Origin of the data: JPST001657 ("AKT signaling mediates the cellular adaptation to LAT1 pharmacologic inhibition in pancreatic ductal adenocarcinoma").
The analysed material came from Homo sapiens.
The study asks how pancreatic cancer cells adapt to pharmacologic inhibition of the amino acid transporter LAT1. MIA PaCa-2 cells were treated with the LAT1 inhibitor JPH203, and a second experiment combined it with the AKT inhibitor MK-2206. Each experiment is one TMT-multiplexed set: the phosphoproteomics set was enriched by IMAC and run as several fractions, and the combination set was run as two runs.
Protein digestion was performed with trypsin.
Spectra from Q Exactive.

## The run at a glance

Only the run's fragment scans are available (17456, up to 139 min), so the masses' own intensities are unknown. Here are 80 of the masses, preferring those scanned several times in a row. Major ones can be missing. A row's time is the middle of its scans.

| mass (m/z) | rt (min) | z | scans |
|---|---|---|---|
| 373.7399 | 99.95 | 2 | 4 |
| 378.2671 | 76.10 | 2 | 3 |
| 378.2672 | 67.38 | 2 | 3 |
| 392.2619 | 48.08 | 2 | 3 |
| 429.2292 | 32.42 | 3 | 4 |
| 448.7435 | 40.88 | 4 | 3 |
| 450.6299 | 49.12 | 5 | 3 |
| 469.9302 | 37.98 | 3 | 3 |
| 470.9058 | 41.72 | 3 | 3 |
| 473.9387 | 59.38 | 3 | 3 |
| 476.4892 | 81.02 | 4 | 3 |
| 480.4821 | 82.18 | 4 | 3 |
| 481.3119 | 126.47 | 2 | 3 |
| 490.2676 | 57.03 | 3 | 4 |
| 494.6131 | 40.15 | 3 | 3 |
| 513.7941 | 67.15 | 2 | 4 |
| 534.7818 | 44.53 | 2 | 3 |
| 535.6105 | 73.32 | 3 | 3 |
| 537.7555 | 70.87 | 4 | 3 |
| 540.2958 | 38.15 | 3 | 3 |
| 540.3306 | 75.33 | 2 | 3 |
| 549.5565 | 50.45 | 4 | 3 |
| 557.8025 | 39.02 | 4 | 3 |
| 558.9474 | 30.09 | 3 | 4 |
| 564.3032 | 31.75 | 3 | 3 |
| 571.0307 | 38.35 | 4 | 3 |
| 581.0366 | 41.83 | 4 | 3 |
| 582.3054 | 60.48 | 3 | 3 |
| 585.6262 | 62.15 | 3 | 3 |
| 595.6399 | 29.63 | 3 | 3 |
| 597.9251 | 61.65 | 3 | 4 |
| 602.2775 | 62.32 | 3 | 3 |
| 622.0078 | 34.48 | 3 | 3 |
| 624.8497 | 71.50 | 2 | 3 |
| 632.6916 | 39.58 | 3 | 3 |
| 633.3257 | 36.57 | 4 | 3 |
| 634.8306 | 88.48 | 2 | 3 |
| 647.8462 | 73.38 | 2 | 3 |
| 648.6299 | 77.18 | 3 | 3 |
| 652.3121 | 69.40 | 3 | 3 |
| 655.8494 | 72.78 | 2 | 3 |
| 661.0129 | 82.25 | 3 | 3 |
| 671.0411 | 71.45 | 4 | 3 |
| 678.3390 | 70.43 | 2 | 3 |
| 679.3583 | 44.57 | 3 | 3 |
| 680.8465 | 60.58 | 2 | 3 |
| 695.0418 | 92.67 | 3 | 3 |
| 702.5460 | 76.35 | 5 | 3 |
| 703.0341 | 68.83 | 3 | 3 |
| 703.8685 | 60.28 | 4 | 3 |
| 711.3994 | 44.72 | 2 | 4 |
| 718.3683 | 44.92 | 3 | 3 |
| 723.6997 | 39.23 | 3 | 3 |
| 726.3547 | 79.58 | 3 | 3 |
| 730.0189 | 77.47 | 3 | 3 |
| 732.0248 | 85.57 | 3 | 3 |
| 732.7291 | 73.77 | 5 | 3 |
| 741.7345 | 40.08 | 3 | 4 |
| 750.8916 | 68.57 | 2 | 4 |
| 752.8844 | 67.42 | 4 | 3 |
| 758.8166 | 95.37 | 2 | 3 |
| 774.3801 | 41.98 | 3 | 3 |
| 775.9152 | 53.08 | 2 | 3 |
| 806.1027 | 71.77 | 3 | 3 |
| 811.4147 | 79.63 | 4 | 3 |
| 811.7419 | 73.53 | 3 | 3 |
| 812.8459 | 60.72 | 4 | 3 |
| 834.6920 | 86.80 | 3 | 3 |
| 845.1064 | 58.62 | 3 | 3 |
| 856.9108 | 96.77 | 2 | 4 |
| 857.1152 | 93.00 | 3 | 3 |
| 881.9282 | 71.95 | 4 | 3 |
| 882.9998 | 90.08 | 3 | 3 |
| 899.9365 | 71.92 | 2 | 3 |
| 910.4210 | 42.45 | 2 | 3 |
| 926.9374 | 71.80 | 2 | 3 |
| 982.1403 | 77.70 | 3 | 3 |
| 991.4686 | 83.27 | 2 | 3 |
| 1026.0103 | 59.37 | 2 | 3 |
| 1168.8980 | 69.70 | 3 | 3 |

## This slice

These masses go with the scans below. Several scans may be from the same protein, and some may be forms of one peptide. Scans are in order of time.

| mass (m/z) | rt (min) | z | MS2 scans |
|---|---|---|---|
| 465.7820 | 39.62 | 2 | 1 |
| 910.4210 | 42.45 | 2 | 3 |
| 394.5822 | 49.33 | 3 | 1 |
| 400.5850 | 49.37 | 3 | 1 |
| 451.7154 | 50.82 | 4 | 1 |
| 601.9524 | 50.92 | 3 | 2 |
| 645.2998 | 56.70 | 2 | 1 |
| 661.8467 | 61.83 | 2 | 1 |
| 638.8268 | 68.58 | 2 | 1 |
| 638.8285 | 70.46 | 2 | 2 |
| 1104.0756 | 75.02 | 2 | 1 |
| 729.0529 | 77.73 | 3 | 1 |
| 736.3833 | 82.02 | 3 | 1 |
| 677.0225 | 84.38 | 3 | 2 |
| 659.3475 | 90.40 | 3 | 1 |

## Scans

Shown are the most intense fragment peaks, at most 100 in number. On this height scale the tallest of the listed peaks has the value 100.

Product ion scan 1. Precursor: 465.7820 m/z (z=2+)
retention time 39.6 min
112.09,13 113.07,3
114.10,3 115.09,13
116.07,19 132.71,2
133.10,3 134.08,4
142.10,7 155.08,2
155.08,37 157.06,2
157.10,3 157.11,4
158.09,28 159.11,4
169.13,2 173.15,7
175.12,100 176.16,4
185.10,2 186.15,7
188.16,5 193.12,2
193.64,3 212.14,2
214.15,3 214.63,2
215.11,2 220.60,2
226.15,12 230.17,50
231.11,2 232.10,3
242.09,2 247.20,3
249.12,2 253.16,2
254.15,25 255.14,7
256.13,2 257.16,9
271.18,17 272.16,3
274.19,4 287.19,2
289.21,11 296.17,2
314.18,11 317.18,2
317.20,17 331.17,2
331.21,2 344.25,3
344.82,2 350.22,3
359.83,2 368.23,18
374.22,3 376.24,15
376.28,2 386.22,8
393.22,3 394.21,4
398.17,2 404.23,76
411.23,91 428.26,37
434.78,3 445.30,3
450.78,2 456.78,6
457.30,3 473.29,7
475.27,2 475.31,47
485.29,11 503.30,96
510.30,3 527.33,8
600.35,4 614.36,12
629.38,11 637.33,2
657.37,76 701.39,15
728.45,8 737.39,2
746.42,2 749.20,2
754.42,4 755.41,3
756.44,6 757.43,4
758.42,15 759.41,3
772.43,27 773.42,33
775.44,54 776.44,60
Possible sequences:
1. [+229.1629]-SSVPGVR 0.99
Protein: Vimentin (VIM, P08670)
Ion assignments: 112.09 imm. R-17; 155.08 int PG; 157.10 int GV; 157.11 y1-18; 158.09 y1-17; 175.12 y1; 214.63 y4^2; 230.17 whole tag; 254.15 int VPG; 257.16 y2-17; 274.19 y2; 289.21 a1; 314.18 y3-17; 317.20 b1; 331.21 y3; 376.24 a2; 386.22 b2-18; 404.23 b2; 411.23 y4-17; 428.26 y4; 456.78 precursor-18^2; 475.31 a3; 485.29 b3-18; 503.30 b3; 510.30 y5-17; 527.33 y5; 600.35 b4; 614.36 y6; 629.38 a5; 657.37 b5; 728.45 a6; 756.44 b6

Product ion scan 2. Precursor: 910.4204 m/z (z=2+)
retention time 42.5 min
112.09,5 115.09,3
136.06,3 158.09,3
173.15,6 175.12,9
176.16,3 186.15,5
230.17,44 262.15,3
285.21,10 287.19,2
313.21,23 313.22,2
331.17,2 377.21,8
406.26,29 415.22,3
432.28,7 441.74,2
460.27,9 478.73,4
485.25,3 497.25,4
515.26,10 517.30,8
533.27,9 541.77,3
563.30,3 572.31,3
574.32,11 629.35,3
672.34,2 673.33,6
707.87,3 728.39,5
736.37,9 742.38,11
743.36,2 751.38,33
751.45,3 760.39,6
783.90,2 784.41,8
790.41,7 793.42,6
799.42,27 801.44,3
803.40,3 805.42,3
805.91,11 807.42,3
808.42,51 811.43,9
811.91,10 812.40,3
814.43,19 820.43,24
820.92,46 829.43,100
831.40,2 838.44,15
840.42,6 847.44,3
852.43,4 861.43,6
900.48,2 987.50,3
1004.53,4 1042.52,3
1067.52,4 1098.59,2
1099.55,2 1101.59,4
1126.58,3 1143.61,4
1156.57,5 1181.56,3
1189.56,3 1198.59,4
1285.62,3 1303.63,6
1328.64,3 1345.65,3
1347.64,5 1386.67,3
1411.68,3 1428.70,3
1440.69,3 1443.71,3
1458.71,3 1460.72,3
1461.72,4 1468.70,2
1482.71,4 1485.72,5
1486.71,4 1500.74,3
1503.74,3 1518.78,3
Possible sequences:
1. [+229.1629]-M[+15.9949]FGGPGTAS[+79.9663]RPSSSR 0.55
2. [+229.1629]-M[+15.9949]FGGPGT[+79.9663]ASRPSSSR 0.40
These differ only in where the modification sits.
Protein: Vimentin (VIM, P08670)
Ion assignments (first sequence): 112.09 imm. R-17; 158.09 y1-17; 175.12 y1; 230.17 whole tag; 262.15 y2; 331.17 y3-18; 377.21 b1; 415.22 y8-98^2; 460.27 b2-64; 515.26 y5-18; 517.30 b3-64; 533.27 y5; 574.32 b4-64; 672.34 y6-17; 673.33 y14-98^2; 728.39 b6-64; 829.43 y8-98; 861.43 precursor-98^2; 900.48 b8-64; 987.50 y10-98; 1198.59 y13-98; 1345.65 y14-98; 1460.72 b13-98; 1461.72 b13-98+i

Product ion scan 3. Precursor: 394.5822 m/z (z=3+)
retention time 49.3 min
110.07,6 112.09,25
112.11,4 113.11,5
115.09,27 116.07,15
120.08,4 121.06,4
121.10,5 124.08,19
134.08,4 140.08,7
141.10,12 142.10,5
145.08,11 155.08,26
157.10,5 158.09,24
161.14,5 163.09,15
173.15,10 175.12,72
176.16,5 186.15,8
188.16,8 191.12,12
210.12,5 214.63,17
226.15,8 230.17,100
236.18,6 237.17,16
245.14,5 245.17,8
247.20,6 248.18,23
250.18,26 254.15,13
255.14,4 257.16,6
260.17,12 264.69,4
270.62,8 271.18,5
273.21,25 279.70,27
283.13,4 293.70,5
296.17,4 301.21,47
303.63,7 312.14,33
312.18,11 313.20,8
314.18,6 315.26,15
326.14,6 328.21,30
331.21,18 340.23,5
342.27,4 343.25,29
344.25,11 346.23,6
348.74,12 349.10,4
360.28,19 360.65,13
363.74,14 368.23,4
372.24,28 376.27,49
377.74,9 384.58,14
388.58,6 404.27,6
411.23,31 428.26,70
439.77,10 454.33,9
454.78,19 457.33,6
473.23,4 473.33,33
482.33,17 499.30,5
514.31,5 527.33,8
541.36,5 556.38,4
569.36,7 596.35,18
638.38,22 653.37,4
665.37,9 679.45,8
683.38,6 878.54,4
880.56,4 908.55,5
Against scan 1, this peptide measures about 251.18 Da heavier. Shared peaks include that scan's y1, y3, y4, y4^2 and y5. Shifted by that mass: that scan's b5 to 908.55 (b7 here).
Possible sequences:
1. [+229.1629]-LRSS[-18.0106]VPGVR 0.90
Protein: Vimentin (VIM, P08670)
Ion assignments: 112.09 imm. R-17; 158.09 y1-17; 175.12 y1; 214.63 y4^2; 230.17 whole tag; 250.18 b2^2; 254.15 int VPG; 257.16 y2-17; 293.70 b3^2; 314.18 y3-17; 315.26 a1; 328.21 b4^2; 331.21 y3; 343.25 b1; 377.74 b5^2; 388.58 precursor-18^3; 411.23 y4-17; 428.26 y4; 454.78 b7^2; 482.33 b2-17; 527.33 y5; 569.36 b3-17; 596.35 y6; 638.38 b4-17; 665.37 y7-18; 683.38 y7; 880.56 a7; 908.55 b7

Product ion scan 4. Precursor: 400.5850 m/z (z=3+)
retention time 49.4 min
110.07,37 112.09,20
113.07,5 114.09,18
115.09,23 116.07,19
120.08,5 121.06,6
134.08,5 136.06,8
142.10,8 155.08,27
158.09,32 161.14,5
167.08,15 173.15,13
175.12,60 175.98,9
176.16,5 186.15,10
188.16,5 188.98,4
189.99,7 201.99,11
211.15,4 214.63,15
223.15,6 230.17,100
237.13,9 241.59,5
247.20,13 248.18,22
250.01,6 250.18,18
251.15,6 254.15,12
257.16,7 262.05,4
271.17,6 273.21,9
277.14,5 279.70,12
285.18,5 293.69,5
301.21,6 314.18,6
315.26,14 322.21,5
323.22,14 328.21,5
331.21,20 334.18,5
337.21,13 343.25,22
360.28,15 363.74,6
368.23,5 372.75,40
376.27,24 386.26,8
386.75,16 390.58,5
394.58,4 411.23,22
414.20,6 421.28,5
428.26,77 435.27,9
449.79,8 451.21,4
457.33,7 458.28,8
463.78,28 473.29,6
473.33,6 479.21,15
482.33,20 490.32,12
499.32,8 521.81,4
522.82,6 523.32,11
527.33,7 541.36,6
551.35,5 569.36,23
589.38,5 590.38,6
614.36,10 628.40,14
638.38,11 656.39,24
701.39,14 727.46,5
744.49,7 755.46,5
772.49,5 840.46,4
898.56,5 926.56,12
Relative to scan 3, the neutral mass is about 18.01 Da heavier. The peaks in common include that scan's b1, b2^2, b3^2, y1, y3, y4, y4^2 and y5. Moved by the same mass, divided by the ion's charge: scan 3's b4^2 to 337.21, b5^2 to 386.75, b7 to 926.56, b7^2 to 463.78, y6 to 614.36.
Possible sequences:
1. [+229.1629]-LRSSVPGVR 0.99
Protein: Vimentin (VIM, P08670)
Ion assignments: 112.09 imm. R-17; 158.09 y1-17; 175.12 y1; 214.63 y4^2; 230.17 whole tag; 250.18 b2^2; 254.15 int VPG; 257.16 y2-17; 285.18 b3-17^2; 293.69 b3^2; 314.18 y3-17; 315.26 a1; 328.21 b4-18^2; 331.21 y3; 337.21 b4^2; 343.25 b1; 386.75 b5^2; 394.58 precursor-18^3; 411.23 y4-17; 428.26 y4; 435.27 b6^2; 463.78 b7^2; 482.33 b2-17; 527.33 y5; 569.36 b3-17; 614.36 y6; 656.39 b4-17; 701.39 y7; 744.49 a5; 755.46 b5-17; 772.49 b5; 840.46 y8-17; 898.56 a7; 926.56 b7

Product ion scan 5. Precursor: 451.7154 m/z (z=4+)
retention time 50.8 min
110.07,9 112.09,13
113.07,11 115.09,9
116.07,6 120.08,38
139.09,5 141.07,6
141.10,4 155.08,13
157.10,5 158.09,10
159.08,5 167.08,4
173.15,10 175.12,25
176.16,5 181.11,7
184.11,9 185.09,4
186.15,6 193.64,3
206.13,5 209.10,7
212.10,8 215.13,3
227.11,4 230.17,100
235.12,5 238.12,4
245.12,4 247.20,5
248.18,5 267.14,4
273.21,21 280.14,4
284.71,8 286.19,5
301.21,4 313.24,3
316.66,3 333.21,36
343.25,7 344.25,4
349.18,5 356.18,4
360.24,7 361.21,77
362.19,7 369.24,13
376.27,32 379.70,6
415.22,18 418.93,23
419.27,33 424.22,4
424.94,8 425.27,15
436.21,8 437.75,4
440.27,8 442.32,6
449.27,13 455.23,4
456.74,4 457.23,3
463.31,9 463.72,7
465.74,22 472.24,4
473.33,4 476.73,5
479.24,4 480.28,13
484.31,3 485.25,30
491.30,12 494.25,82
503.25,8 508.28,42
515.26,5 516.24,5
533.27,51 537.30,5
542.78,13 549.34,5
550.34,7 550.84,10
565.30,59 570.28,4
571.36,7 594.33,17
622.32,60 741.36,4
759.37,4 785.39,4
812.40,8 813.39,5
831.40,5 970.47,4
Possible sequences:
1. [+229.1629]-MFGGPGT[+79.9663]ASRPSSSR 0.55
2. [+229.1629]-MFGGPGTAS[+79.9663]RPSSSR 0.40
These differ only in where the modification sits.
Protein: Vimentin (VIM, P08670)
Ion assignments (first sequence): 112.09 imm. R-17; 120.08 imm. F; 141.07 int AS-18; 155.08 int GP; 157.10 int PS-28; 158.09 y1-17; 159.08 int AS; 167.08 int PS-18; 175.12 y1; 185.09 int PS; 212.10 int GGP; 230.17 whole tag; 245.12 y2-17; 267.14 y5^2; 333.21 a1; 349.18 y3; 361.21 b1; 379.70 y7-18^2; 415.22 y8-18^2; 424.22 y8^2; 436.21 y4; 465.74 y9-98^2; 480.28 a2; 494.25 y10-98^2; 508.28 b2; 515.26 y5-18; 516.24 y5-17; 533.27 y5; 537.30 a3; 542.78 y11-98^2; 565.30 b3; 594.33 a4; 622.32 b4; 759.37 y7-17

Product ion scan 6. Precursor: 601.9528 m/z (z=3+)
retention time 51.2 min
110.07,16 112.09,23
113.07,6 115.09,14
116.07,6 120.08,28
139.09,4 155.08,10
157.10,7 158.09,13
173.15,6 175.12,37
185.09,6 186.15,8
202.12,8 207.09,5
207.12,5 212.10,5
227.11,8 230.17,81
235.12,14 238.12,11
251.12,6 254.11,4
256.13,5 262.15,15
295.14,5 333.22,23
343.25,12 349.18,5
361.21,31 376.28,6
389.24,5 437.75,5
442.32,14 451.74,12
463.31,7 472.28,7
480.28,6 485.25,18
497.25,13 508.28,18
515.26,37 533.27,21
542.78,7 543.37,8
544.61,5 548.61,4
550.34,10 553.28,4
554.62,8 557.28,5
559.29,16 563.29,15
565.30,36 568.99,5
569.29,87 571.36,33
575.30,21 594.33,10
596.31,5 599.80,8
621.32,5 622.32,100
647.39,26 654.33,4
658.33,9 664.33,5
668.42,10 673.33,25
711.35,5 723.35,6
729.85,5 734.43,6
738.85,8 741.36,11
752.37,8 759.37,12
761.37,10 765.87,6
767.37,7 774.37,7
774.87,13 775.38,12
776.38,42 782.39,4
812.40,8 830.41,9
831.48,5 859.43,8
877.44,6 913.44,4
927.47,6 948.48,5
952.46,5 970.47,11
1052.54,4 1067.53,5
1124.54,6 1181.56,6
Possible sequences:
1. [+229.1629]-MFGGPGTASRPS[+79.9663]SSR 0.40
2. [+229.1629]-MFGGPGTAS[+79.9663]RPSSSR 0.30
3. [+229.1629]-MFGGPGT[+79.9663]ASRPSSSR 0.15
4. [+229.1629]-MFGGPGTASRPSS[+79.9663]SR 0.05
These differ only in where the modification sits.
Protein: Vimentin (VIM, P08670)
Ion assignments (first sequence): 112.09 imm. R-17; 120.08 imm. F; 155.08 int GP; 158.09 y1-17; 175.12 y1; 212.10 int GGP; 230.17 whole tag; 238.12 int PGT-18; 256.13 int PGT; 262.15 y2; 333.22 a1; 349.18 y3; 361.21 b1; 480.28 a2; 508.28 b2; 515.26 y5-98; 542.78 y11-98^2; 565.30 b3; 569.29 precursor-98^3; 594.33 a4; 596.31 b10^2; 599.80 y13-98^2; 622.32 b4; 673.33 y14-98^2; 859.43 b7-18; 877.44 b7; 948.48 b8

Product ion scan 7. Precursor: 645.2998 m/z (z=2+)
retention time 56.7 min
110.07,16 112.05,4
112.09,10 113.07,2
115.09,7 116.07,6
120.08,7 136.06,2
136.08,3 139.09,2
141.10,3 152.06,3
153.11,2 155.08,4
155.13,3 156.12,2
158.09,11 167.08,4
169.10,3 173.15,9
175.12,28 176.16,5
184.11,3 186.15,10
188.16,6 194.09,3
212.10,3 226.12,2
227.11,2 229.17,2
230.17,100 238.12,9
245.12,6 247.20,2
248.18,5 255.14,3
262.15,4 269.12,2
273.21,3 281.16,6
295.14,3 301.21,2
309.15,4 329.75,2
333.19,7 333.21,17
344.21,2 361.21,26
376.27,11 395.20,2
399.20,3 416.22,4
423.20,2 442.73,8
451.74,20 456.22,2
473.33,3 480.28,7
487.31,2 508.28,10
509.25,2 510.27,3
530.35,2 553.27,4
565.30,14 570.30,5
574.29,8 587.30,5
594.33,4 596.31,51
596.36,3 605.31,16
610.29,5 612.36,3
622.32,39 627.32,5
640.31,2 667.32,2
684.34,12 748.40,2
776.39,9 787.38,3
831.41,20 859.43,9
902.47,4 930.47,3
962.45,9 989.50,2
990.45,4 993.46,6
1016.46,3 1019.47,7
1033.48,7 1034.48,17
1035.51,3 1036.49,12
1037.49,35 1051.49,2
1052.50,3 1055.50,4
Possible sequences:
1. [+229.1629]-MFGGPGT[+79.9663]ASR 0.99
Protein: Vimentin (VIM, P08670)
Ion assignments: 112.09 imm. R-17; 120.08 imm. F; 158.09 y1-17; 175.12 y1; 212.10 int GGP; 230.17 whole tag; 245.12 y2-17; 262.15 y2; 269.12 int GGPG; 333.19 y3; 333.21 a1; 361.21 b1; 416.22 y4-98; 480.28 a2; 508.28 b2; 565.30 b3; 570.30 y6-98; 594.33 a4; 596.31 precursor-98^2; 622.32 b4; 627.32 y7-98; 684.34 y8-98; 748.40 a6; 776.39 b6; 831.41 y9-98; 859.43 b7-98; 930.47 b8-98

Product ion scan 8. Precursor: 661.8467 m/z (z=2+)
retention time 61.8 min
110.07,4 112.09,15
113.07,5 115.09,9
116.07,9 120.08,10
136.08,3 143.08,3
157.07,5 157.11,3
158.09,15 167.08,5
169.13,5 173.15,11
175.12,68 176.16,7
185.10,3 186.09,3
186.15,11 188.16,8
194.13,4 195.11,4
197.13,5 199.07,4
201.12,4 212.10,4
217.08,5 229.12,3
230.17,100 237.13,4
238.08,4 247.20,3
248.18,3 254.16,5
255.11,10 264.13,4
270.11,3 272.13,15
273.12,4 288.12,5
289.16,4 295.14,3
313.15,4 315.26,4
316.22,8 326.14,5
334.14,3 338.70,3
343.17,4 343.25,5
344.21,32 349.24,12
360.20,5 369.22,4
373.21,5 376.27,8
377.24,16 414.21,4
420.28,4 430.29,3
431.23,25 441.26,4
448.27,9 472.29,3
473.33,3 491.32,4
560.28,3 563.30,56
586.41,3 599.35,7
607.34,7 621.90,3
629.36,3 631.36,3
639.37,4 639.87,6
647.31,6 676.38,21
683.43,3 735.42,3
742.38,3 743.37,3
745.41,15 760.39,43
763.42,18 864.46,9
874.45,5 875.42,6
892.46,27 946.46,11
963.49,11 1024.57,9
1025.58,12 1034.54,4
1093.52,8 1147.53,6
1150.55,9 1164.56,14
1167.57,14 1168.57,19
Possible sequences:
1. [+229.1629]-FADLSEAANR 0.99
Protein: Vimentin (VIM, P08670)
Ion assignments: 112.09 imm. R-17; 115.09 int AA-28; 120.08 imm. F; 143.08 int AA; 157.11 y1-18; 158.09 y1-17; 175.12 y1; 186.09 int AN; 199.07 int SE-18; 201.12 int LS; 217.08 int SE; 229.12 int DL; 230.17 whole tag; 270.11 int SEA-18; 272.13 y2-17; 288.12 int SEA; 289.16 y2; 343.17 y3-17; 349.24 a1; 360.20 y3; 377.24 b1; 414.21 y4-17; 420.28 a2; 431.23 y4; 448.27 b2; 560.28 y5; 563.30 b3; 647.31 y6; 676.38 b4; 735.42 a5; 742.38 y7-18; 743.37 y7-17; 745.41 b5-18; 760.39 y7; 763.42 b5; 864.46 a6; 874.45 b6-18; 875.42 y8; 892.46 b6; 946.46 y9; 963.49 b7; 1034.54 b8

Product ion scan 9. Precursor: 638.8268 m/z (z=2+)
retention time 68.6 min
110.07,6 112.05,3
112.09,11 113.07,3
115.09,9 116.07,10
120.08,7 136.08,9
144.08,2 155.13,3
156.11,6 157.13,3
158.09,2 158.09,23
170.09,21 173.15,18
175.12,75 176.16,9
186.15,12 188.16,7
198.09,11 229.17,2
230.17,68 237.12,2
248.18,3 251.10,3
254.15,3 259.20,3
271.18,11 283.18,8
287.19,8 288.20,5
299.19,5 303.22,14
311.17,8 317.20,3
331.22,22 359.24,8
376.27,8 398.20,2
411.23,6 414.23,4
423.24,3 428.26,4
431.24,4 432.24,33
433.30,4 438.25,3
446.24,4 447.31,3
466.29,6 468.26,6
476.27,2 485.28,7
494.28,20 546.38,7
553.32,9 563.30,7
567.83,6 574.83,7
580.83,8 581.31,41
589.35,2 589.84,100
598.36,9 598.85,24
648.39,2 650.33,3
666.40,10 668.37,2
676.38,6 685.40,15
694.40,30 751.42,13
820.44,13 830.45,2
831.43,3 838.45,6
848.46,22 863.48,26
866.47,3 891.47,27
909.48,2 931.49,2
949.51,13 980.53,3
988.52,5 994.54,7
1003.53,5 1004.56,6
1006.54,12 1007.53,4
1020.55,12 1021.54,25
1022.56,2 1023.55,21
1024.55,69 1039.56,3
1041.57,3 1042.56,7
Possible sequences:
1. [+229.1629]-TYSLGS[+79.9663]ALR 0.99
Protein: Vimentin (VIM, P08670)
Ion assignments: 112.09 imm. R-17; 136.08 imm. Y; 158.09 y1-17; 175.12 y1; 230.17 whole tag; 251.10 int YS; 271.18 y2-17; 288.20 y2; 303.22 a1; 331.22 b1; 359.24 y3; 428.26 y4-98; 466.29 a2; 476.27 b2-18; 485.28 y5-98; 494.28 b2; 553.32 a3; 563.30 b3-18; 581.31 b3; 589.84 precursor-98^2; 598.36 y6-98; 666.40 a4; 676.38 b4-18; 685.40 y7-98; 694.40 b4; 751.42 b5; 820.44 b6-98; 848.46 y8-98; 891.47 b7-98; 1004.56 b8-98

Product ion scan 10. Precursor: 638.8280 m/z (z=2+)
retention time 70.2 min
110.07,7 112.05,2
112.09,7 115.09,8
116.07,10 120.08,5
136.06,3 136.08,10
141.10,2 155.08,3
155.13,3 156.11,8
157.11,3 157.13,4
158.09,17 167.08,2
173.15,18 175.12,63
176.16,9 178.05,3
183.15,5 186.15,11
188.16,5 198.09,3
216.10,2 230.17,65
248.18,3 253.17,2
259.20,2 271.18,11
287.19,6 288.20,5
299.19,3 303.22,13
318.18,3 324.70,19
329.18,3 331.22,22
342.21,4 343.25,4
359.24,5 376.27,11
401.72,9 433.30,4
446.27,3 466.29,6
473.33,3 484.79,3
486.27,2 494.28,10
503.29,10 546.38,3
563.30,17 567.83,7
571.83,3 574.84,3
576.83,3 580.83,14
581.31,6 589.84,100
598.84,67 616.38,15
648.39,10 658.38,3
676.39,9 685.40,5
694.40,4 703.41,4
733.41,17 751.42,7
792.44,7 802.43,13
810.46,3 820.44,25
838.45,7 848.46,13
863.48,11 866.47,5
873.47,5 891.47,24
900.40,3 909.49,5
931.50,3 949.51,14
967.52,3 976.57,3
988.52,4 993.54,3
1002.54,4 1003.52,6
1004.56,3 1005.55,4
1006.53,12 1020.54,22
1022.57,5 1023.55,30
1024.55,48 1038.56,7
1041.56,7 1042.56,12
Same precursor as scan 9, but 2 min later. A modification may sit on another residue here, which would move the fragments between the two sites. The peaks in common include scan 9's b1, b2, y1, y2 and y3.
Possible sequences:
1. [+229.1629]-TYS[+79.9663]LGSALR 0.99
Protein: Vimentin (VIM, P08670)
Ion assignments: 112.09 imm. R-17; 136.08 imm. Y; 157.11 y1-18; 158.09 y1-17; 175.12 y1; 198.09 int GSA-18; 216.10 int GSA; 230.17 whole tag; 271.18 y2-17; 288.20 y2; 303.22 a1; 329.18 int LGSA; 331.22 b1; 342.21 y3-17; 359.24 y3; 446.27 y4; 466.29 a2; 486.27 y5-17; 494.28 b2; 503.29 y5; 563.30 b3-98; 589.84 precursor-98^2; 616.38 y6; 676.39 b4-98; 685.40 y7-98; 733.41 b5-98; 820.44 b6-98; 848.46 y8-98; 891.47 b7-98; 900.40 b6-18; 1004.56 b8-98

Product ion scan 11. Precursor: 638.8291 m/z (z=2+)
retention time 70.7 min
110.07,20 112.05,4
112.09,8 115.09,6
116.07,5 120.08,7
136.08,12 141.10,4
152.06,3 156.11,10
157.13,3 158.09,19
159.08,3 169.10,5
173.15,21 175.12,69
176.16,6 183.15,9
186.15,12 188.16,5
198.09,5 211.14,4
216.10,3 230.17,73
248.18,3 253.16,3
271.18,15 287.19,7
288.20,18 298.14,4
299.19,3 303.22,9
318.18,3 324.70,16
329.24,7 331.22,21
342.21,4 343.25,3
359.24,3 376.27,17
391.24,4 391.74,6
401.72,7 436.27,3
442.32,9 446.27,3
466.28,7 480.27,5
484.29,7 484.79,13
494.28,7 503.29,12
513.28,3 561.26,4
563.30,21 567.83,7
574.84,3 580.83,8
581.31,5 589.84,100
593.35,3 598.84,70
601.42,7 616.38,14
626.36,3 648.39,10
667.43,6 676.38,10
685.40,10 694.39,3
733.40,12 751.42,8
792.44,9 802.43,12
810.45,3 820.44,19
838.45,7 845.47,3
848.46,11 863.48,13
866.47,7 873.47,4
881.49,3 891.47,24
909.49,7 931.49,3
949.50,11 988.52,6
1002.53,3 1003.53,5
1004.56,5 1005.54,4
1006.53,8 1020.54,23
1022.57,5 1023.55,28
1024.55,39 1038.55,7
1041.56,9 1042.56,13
The same precursor as scan 10. Recurring here: that scan's b1, b2, y1, y2, y3, y4, y5 and y6.
Possible sequences:
1. [+229.1629]-TYS[+79.9663]LGSALR 0.98
Protein: Vimentin (VIM, P08670)
Ion assignments: 112.09 imm. R-17; 136.08 imm. Y; 158.09 y1-17; 175.12 y1; 198.09 int GSA-18; 216.10 int GSA; 230.17 whole tag; 271.18 y2-17; 288.20 y2; 303.22 a1; 331.22 b1; 342.21 y3-17; 359.24 y3; 446.27 y4; 466.28 a2; 494.28 b2; 503.29 y5; 563.30 b3-98; 589.84 precursor-98^2; 616.38 y6; 676.38 b4-98; 685.40 y7-98; 733.40 b5-98; 820.44 b6-98; 848.46 y8-98; 891.47 b7-98; 1004.56 b8-98

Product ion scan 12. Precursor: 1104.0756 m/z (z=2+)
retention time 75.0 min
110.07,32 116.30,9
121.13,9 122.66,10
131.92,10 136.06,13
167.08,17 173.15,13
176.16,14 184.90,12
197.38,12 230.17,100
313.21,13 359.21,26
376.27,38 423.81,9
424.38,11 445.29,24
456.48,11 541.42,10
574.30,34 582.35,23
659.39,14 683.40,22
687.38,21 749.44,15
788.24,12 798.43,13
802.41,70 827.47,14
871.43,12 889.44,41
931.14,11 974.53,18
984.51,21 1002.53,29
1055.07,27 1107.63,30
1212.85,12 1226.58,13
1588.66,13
Possible sequences:
1. [+229.1629]-ETNLDSLPLVDTHS[+79.9663]K[+229.1629] 0.99
Protein: Vimentin (VIM, P08670)
Ion assignments: 110.07 imm. H; 230.17 whole tag; 359.21 b1; 376.27 y1; 445.29 y2-98; 574.30 b3; 582.35 y3-98; 659.39 a4; 683.40 y4-98; 687.38 b4; 798.43 y5-98; 802.41 b5; 871.43 b6-18; 889.44 b6; 974.53 a7; 984.51 b7-18; 1002.53 b7; 1055.07 precursor-98^2; 1107.63 y8-98

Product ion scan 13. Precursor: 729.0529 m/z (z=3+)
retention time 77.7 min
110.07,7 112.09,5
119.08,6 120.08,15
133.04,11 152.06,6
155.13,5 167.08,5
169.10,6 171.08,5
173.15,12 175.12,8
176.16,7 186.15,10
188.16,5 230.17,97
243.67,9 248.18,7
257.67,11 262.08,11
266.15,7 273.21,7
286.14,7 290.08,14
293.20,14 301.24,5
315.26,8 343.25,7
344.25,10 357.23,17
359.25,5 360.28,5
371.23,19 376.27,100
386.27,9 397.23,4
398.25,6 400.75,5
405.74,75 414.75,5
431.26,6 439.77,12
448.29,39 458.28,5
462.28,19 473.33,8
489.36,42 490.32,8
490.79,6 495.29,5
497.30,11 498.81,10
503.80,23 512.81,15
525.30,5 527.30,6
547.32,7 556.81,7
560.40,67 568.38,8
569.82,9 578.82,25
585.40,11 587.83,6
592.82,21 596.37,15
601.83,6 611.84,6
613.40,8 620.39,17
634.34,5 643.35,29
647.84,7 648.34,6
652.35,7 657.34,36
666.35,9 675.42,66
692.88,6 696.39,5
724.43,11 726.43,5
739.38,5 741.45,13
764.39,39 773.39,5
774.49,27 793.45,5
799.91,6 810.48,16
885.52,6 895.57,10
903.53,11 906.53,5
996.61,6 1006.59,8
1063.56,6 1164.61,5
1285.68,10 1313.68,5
Possible sequences:
1. [+229.1629]-RQVQS[+79.9663]LTC[+57.0215]EVDALK[+229.1629] 0.99
Protein: Vimentin (VIM, P08670)
Ion assignments: 112.09 imm. R-17; 133.04 imm. C(cam); 230.17 whole tag; 257.67 b2^2; 262.08 int TC[+57.0215]; 286.14 int VDA; 290.08 int C[+57.0215]E; 359.25 y1-17; 371.23 b4^2; 376.27 y1; 386.27 b1; 405.74 b5-98^2; 462.28 b6-98^2; 489.36 y2; 497.30 b2-17; 512.81 b7-98^2; 560.40 y3; 585.40 a3; 592.82 b8-98^2; 596.37 b3-17; 613.40 b3; 657.34 b9-98^2; 675.42 y4; 696.39 precursor-98^3; 724.43 b4-17; 741.45 b4; 764.39 b11-98^2; 774.49 y5; 799.91 b12-98^2; 810.48 b5-98; 885.52 y6-18; 903.53 y6; 1063.56 y7; 1164.61 y8; 1313.68 b9-98

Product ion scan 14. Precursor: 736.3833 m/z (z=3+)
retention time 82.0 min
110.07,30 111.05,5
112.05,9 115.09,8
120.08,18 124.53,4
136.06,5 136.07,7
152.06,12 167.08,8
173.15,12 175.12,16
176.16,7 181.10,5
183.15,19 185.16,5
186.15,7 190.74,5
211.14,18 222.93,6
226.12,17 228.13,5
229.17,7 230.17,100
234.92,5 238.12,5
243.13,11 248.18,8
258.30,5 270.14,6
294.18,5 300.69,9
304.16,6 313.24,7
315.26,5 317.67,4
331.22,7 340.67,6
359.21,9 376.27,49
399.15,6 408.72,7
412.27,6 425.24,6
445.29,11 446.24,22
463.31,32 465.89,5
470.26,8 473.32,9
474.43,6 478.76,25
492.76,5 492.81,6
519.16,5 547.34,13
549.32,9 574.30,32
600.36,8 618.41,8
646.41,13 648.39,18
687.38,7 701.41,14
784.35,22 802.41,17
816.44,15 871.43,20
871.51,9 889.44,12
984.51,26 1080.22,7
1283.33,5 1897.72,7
The same neutral mass as scan 12, in a different charge state, but 7 min later. A modification may sit on another residue here, which would move the fragments between the two sites. Shared peaks include that scan's b1, b3, b4, b5 and y1.
Possible sequences:
1. [+229.1629]-ETNLDS[+79.9663]LPLVDTHSK[+229.1629] 0.99
Protein: Vimentin (VIM, P08670)
Ion assignments: 110.07 imm. H; 230.17 whole tag; 300.69 y3^2; 331.22 a1; 359.21 b1; 376.27 y1; 408.72 y5^2; 425.24 int PLVD; 445.29 y2-18; 463.31 y2; 574.30 b3; 600.36 y3; 687.38 b4; 701.41 y4; 802.41 b5; 816.44 y5; 871.43 b6-98; 984.51 b7-98

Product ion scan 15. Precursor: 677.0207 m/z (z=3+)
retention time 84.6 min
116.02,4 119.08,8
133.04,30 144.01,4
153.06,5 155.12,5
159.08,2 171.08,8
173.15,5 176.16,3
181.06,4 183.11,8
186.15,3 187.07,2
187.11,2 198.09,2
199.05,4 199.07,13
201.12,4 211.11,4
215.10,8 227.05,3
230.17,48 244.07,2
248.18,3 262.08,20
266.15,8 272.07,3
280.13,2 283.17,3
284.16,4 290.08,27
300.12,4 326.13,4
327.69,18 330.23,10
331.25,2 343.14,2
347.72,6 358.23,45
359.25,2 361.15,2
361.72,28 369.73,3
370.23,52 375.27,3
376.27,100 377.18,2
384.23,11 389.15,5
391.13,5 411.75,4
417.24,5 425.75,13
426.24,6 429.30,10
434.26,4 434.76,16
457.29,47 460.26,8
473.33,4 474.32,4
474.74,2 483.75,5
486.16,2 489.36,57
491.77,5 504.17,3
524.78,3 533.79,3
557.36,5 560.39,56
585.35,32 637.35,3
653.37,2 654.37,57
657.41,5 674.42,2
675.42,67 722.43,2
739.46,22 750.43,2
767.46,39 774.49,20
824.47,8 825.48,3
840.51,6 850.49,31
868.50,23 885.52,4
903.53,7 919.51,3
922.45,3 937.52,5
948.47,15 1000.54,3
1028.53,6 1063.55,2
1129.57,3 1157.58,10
Against scan 13, this peptide measures about 156.10 Da lighter. Shared peaks include scan 13's y1, y2, y3, y4, y5, y6 and y7. Shifted by that mass: scan 13's b3 to 457.29 (b2 here), b4 to 585.35 (b3 here).
Possible sequences:
1. [+229.1629]-QVQS[+79.9663]LTC[+57.0215]EVDALK[+229.1629] 0.99
Protein: Vimentin (VIM, P08670)
Ion assignments: 133.04 imm. C(cam); 159.08 int DA-28; 187.07 int DA; 187.11 int VD-28; 215.10 int VD; 230.17 whole tag; 244.07 int TC[+57.0215]-18; 262.08 int TC[+57.0215]; 272.07 int C[+57.0215]E-18; 290.08 int C[+57.0215]E; 330.23 a1; 358.23 b1; 359.25 y1-17; 376.27 y1; 389.15 int C[+57.0215]EV; 391.13 int TC[+57.0215]E; 429.30 a2; 457.29 b2; 489.36 y2; 504.17 int C[+57.0215]EVD; 557.36 a3; 560.39 y3; 585.35 b3; 654.37 b4-98; 657.41 y4-18; 675.42 y4; 767.46 b5-98; 774.49 y5; 868.50 b6-98; 885.52 y6-18; 903.53 y6; 948.47 b6-18; 1028.53 b7-98; 1063.55 y7; 1157.58 b8-98

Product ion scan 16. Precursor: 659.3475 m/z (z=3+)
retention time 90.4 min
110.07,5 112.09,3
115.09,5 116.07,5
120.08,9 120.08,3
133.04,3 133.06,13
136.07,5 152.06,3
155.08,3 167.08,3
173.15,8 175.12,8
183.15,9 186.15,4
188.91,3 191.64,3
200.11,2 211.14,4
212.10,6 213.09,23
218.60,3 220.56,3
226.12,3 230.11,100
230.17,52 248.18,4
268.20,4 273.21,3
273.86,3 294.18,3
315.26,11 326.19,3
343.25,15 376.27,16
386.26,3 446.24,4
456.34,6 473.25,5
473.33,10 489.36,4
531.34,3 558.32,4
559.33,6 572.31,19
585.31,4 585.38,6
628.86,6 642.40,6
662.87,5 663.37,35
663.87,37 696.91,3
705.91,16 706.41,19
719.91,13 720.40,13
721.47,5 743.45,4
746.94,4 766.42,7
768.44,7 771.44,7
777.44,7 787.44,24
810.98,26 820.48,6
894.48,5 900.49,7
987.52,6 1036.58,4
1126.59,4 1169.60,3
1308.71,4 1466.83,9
Possible sequences:
1. [+229.1629]-LLEGEESRIS[+79.9663]LPLPN 0.99
Protein: Vimentin (VIM, P08670)
Ion assignments: 112.09 imm. R-17; 133.06 y1; 212.10 y2-18; 213.09 y2-17; 230.11 y2; 230.17 whole tag; 315.26 a1; 343.25 b1; 456.34 b2; 572.31 b8^2; 585.38 b3; 628.86 b9^2; 642.40 b4; 663.37 b10-98^2; 663.87 b10-98^2+i; 719.91 b11-98^2; 720.40 b11-98^2+i; 768.44 b12-98^2; 771.44 b5; 900.49 b6; 987.52 b7; 1126.59 b8-17

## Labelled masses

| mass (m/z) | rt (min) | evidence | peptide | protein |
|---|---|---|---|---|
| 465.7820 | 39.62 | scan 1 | [+229.1629]-SSVPGVR | VIM |
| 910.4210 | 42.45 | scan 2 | [+229.1629]-M[+15.9949]FGGPGTAS[+79.9663]RPSSSR (site uncertain) | VIM |
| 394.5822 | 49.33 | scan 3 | [+229.1629]-LRSS[-18.0106]VPGVR | VIM |
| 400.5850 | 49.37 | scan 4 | [+229.1629]-LRSSVPGVR | VIM |
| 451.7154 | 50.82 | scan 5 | [+229.1629]-MFGGPGT[+79.9663]ASRPSSSR (site uncertain) | VIM |
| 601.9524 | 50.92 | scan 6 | [+229.1629]-MFGGPGTASRPS[+79.9663]SSR (site uncertain) | VIM |
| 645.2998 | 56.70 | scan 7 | [+229.1629]-MFGGPGT[+79.9663]ASR | VIM |
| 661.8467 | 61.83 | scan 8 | [+229.1629]-FADLSEAANR | VIM |
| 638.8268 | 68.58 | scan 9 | [+229.1629]-TYSLGS[+79.9663]ALR | VIM |
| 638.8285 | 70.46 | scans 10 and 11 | [+229.1629]-TYS[+79.9663]LGSALR | VIM |
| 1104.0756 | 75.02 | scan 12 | [+229.1629]-ETNLDSLPLVDTHS[+79.9663]K[+229.1629] | VIM |
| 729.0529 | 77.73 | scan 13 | [+229.1629]-RQVQS[+79.9663]LTC[+57.0215]EVDALK[+229.1629] | VIM |
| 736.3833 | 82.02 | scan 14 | [+229.1629]-ETNLDS[+79.9663]LPLVDTHSK[+229.1629] | VIM |
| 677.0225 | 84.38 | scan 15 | [+229.1629]-QVQS[+79.9663]LTC[+57.0215]EVDALK[+229.1629] | VIM |
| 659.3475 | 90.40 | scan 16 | [+229.1629]-LLEGEESRIS[+79.9663]LPLPN | VIM |

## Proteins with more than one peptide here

- Scans 1, 2, 3, 4, 5, 6, 7, 8, 9, 10, 11, 12, 13, 14, 15 and 16: 10 peptides of Vimentin (VIM, P08670). These scans cover residues 14-28, 37-45, 70-78, 295-304, 321-334, 403-417 and 425-439 of its 466 residues.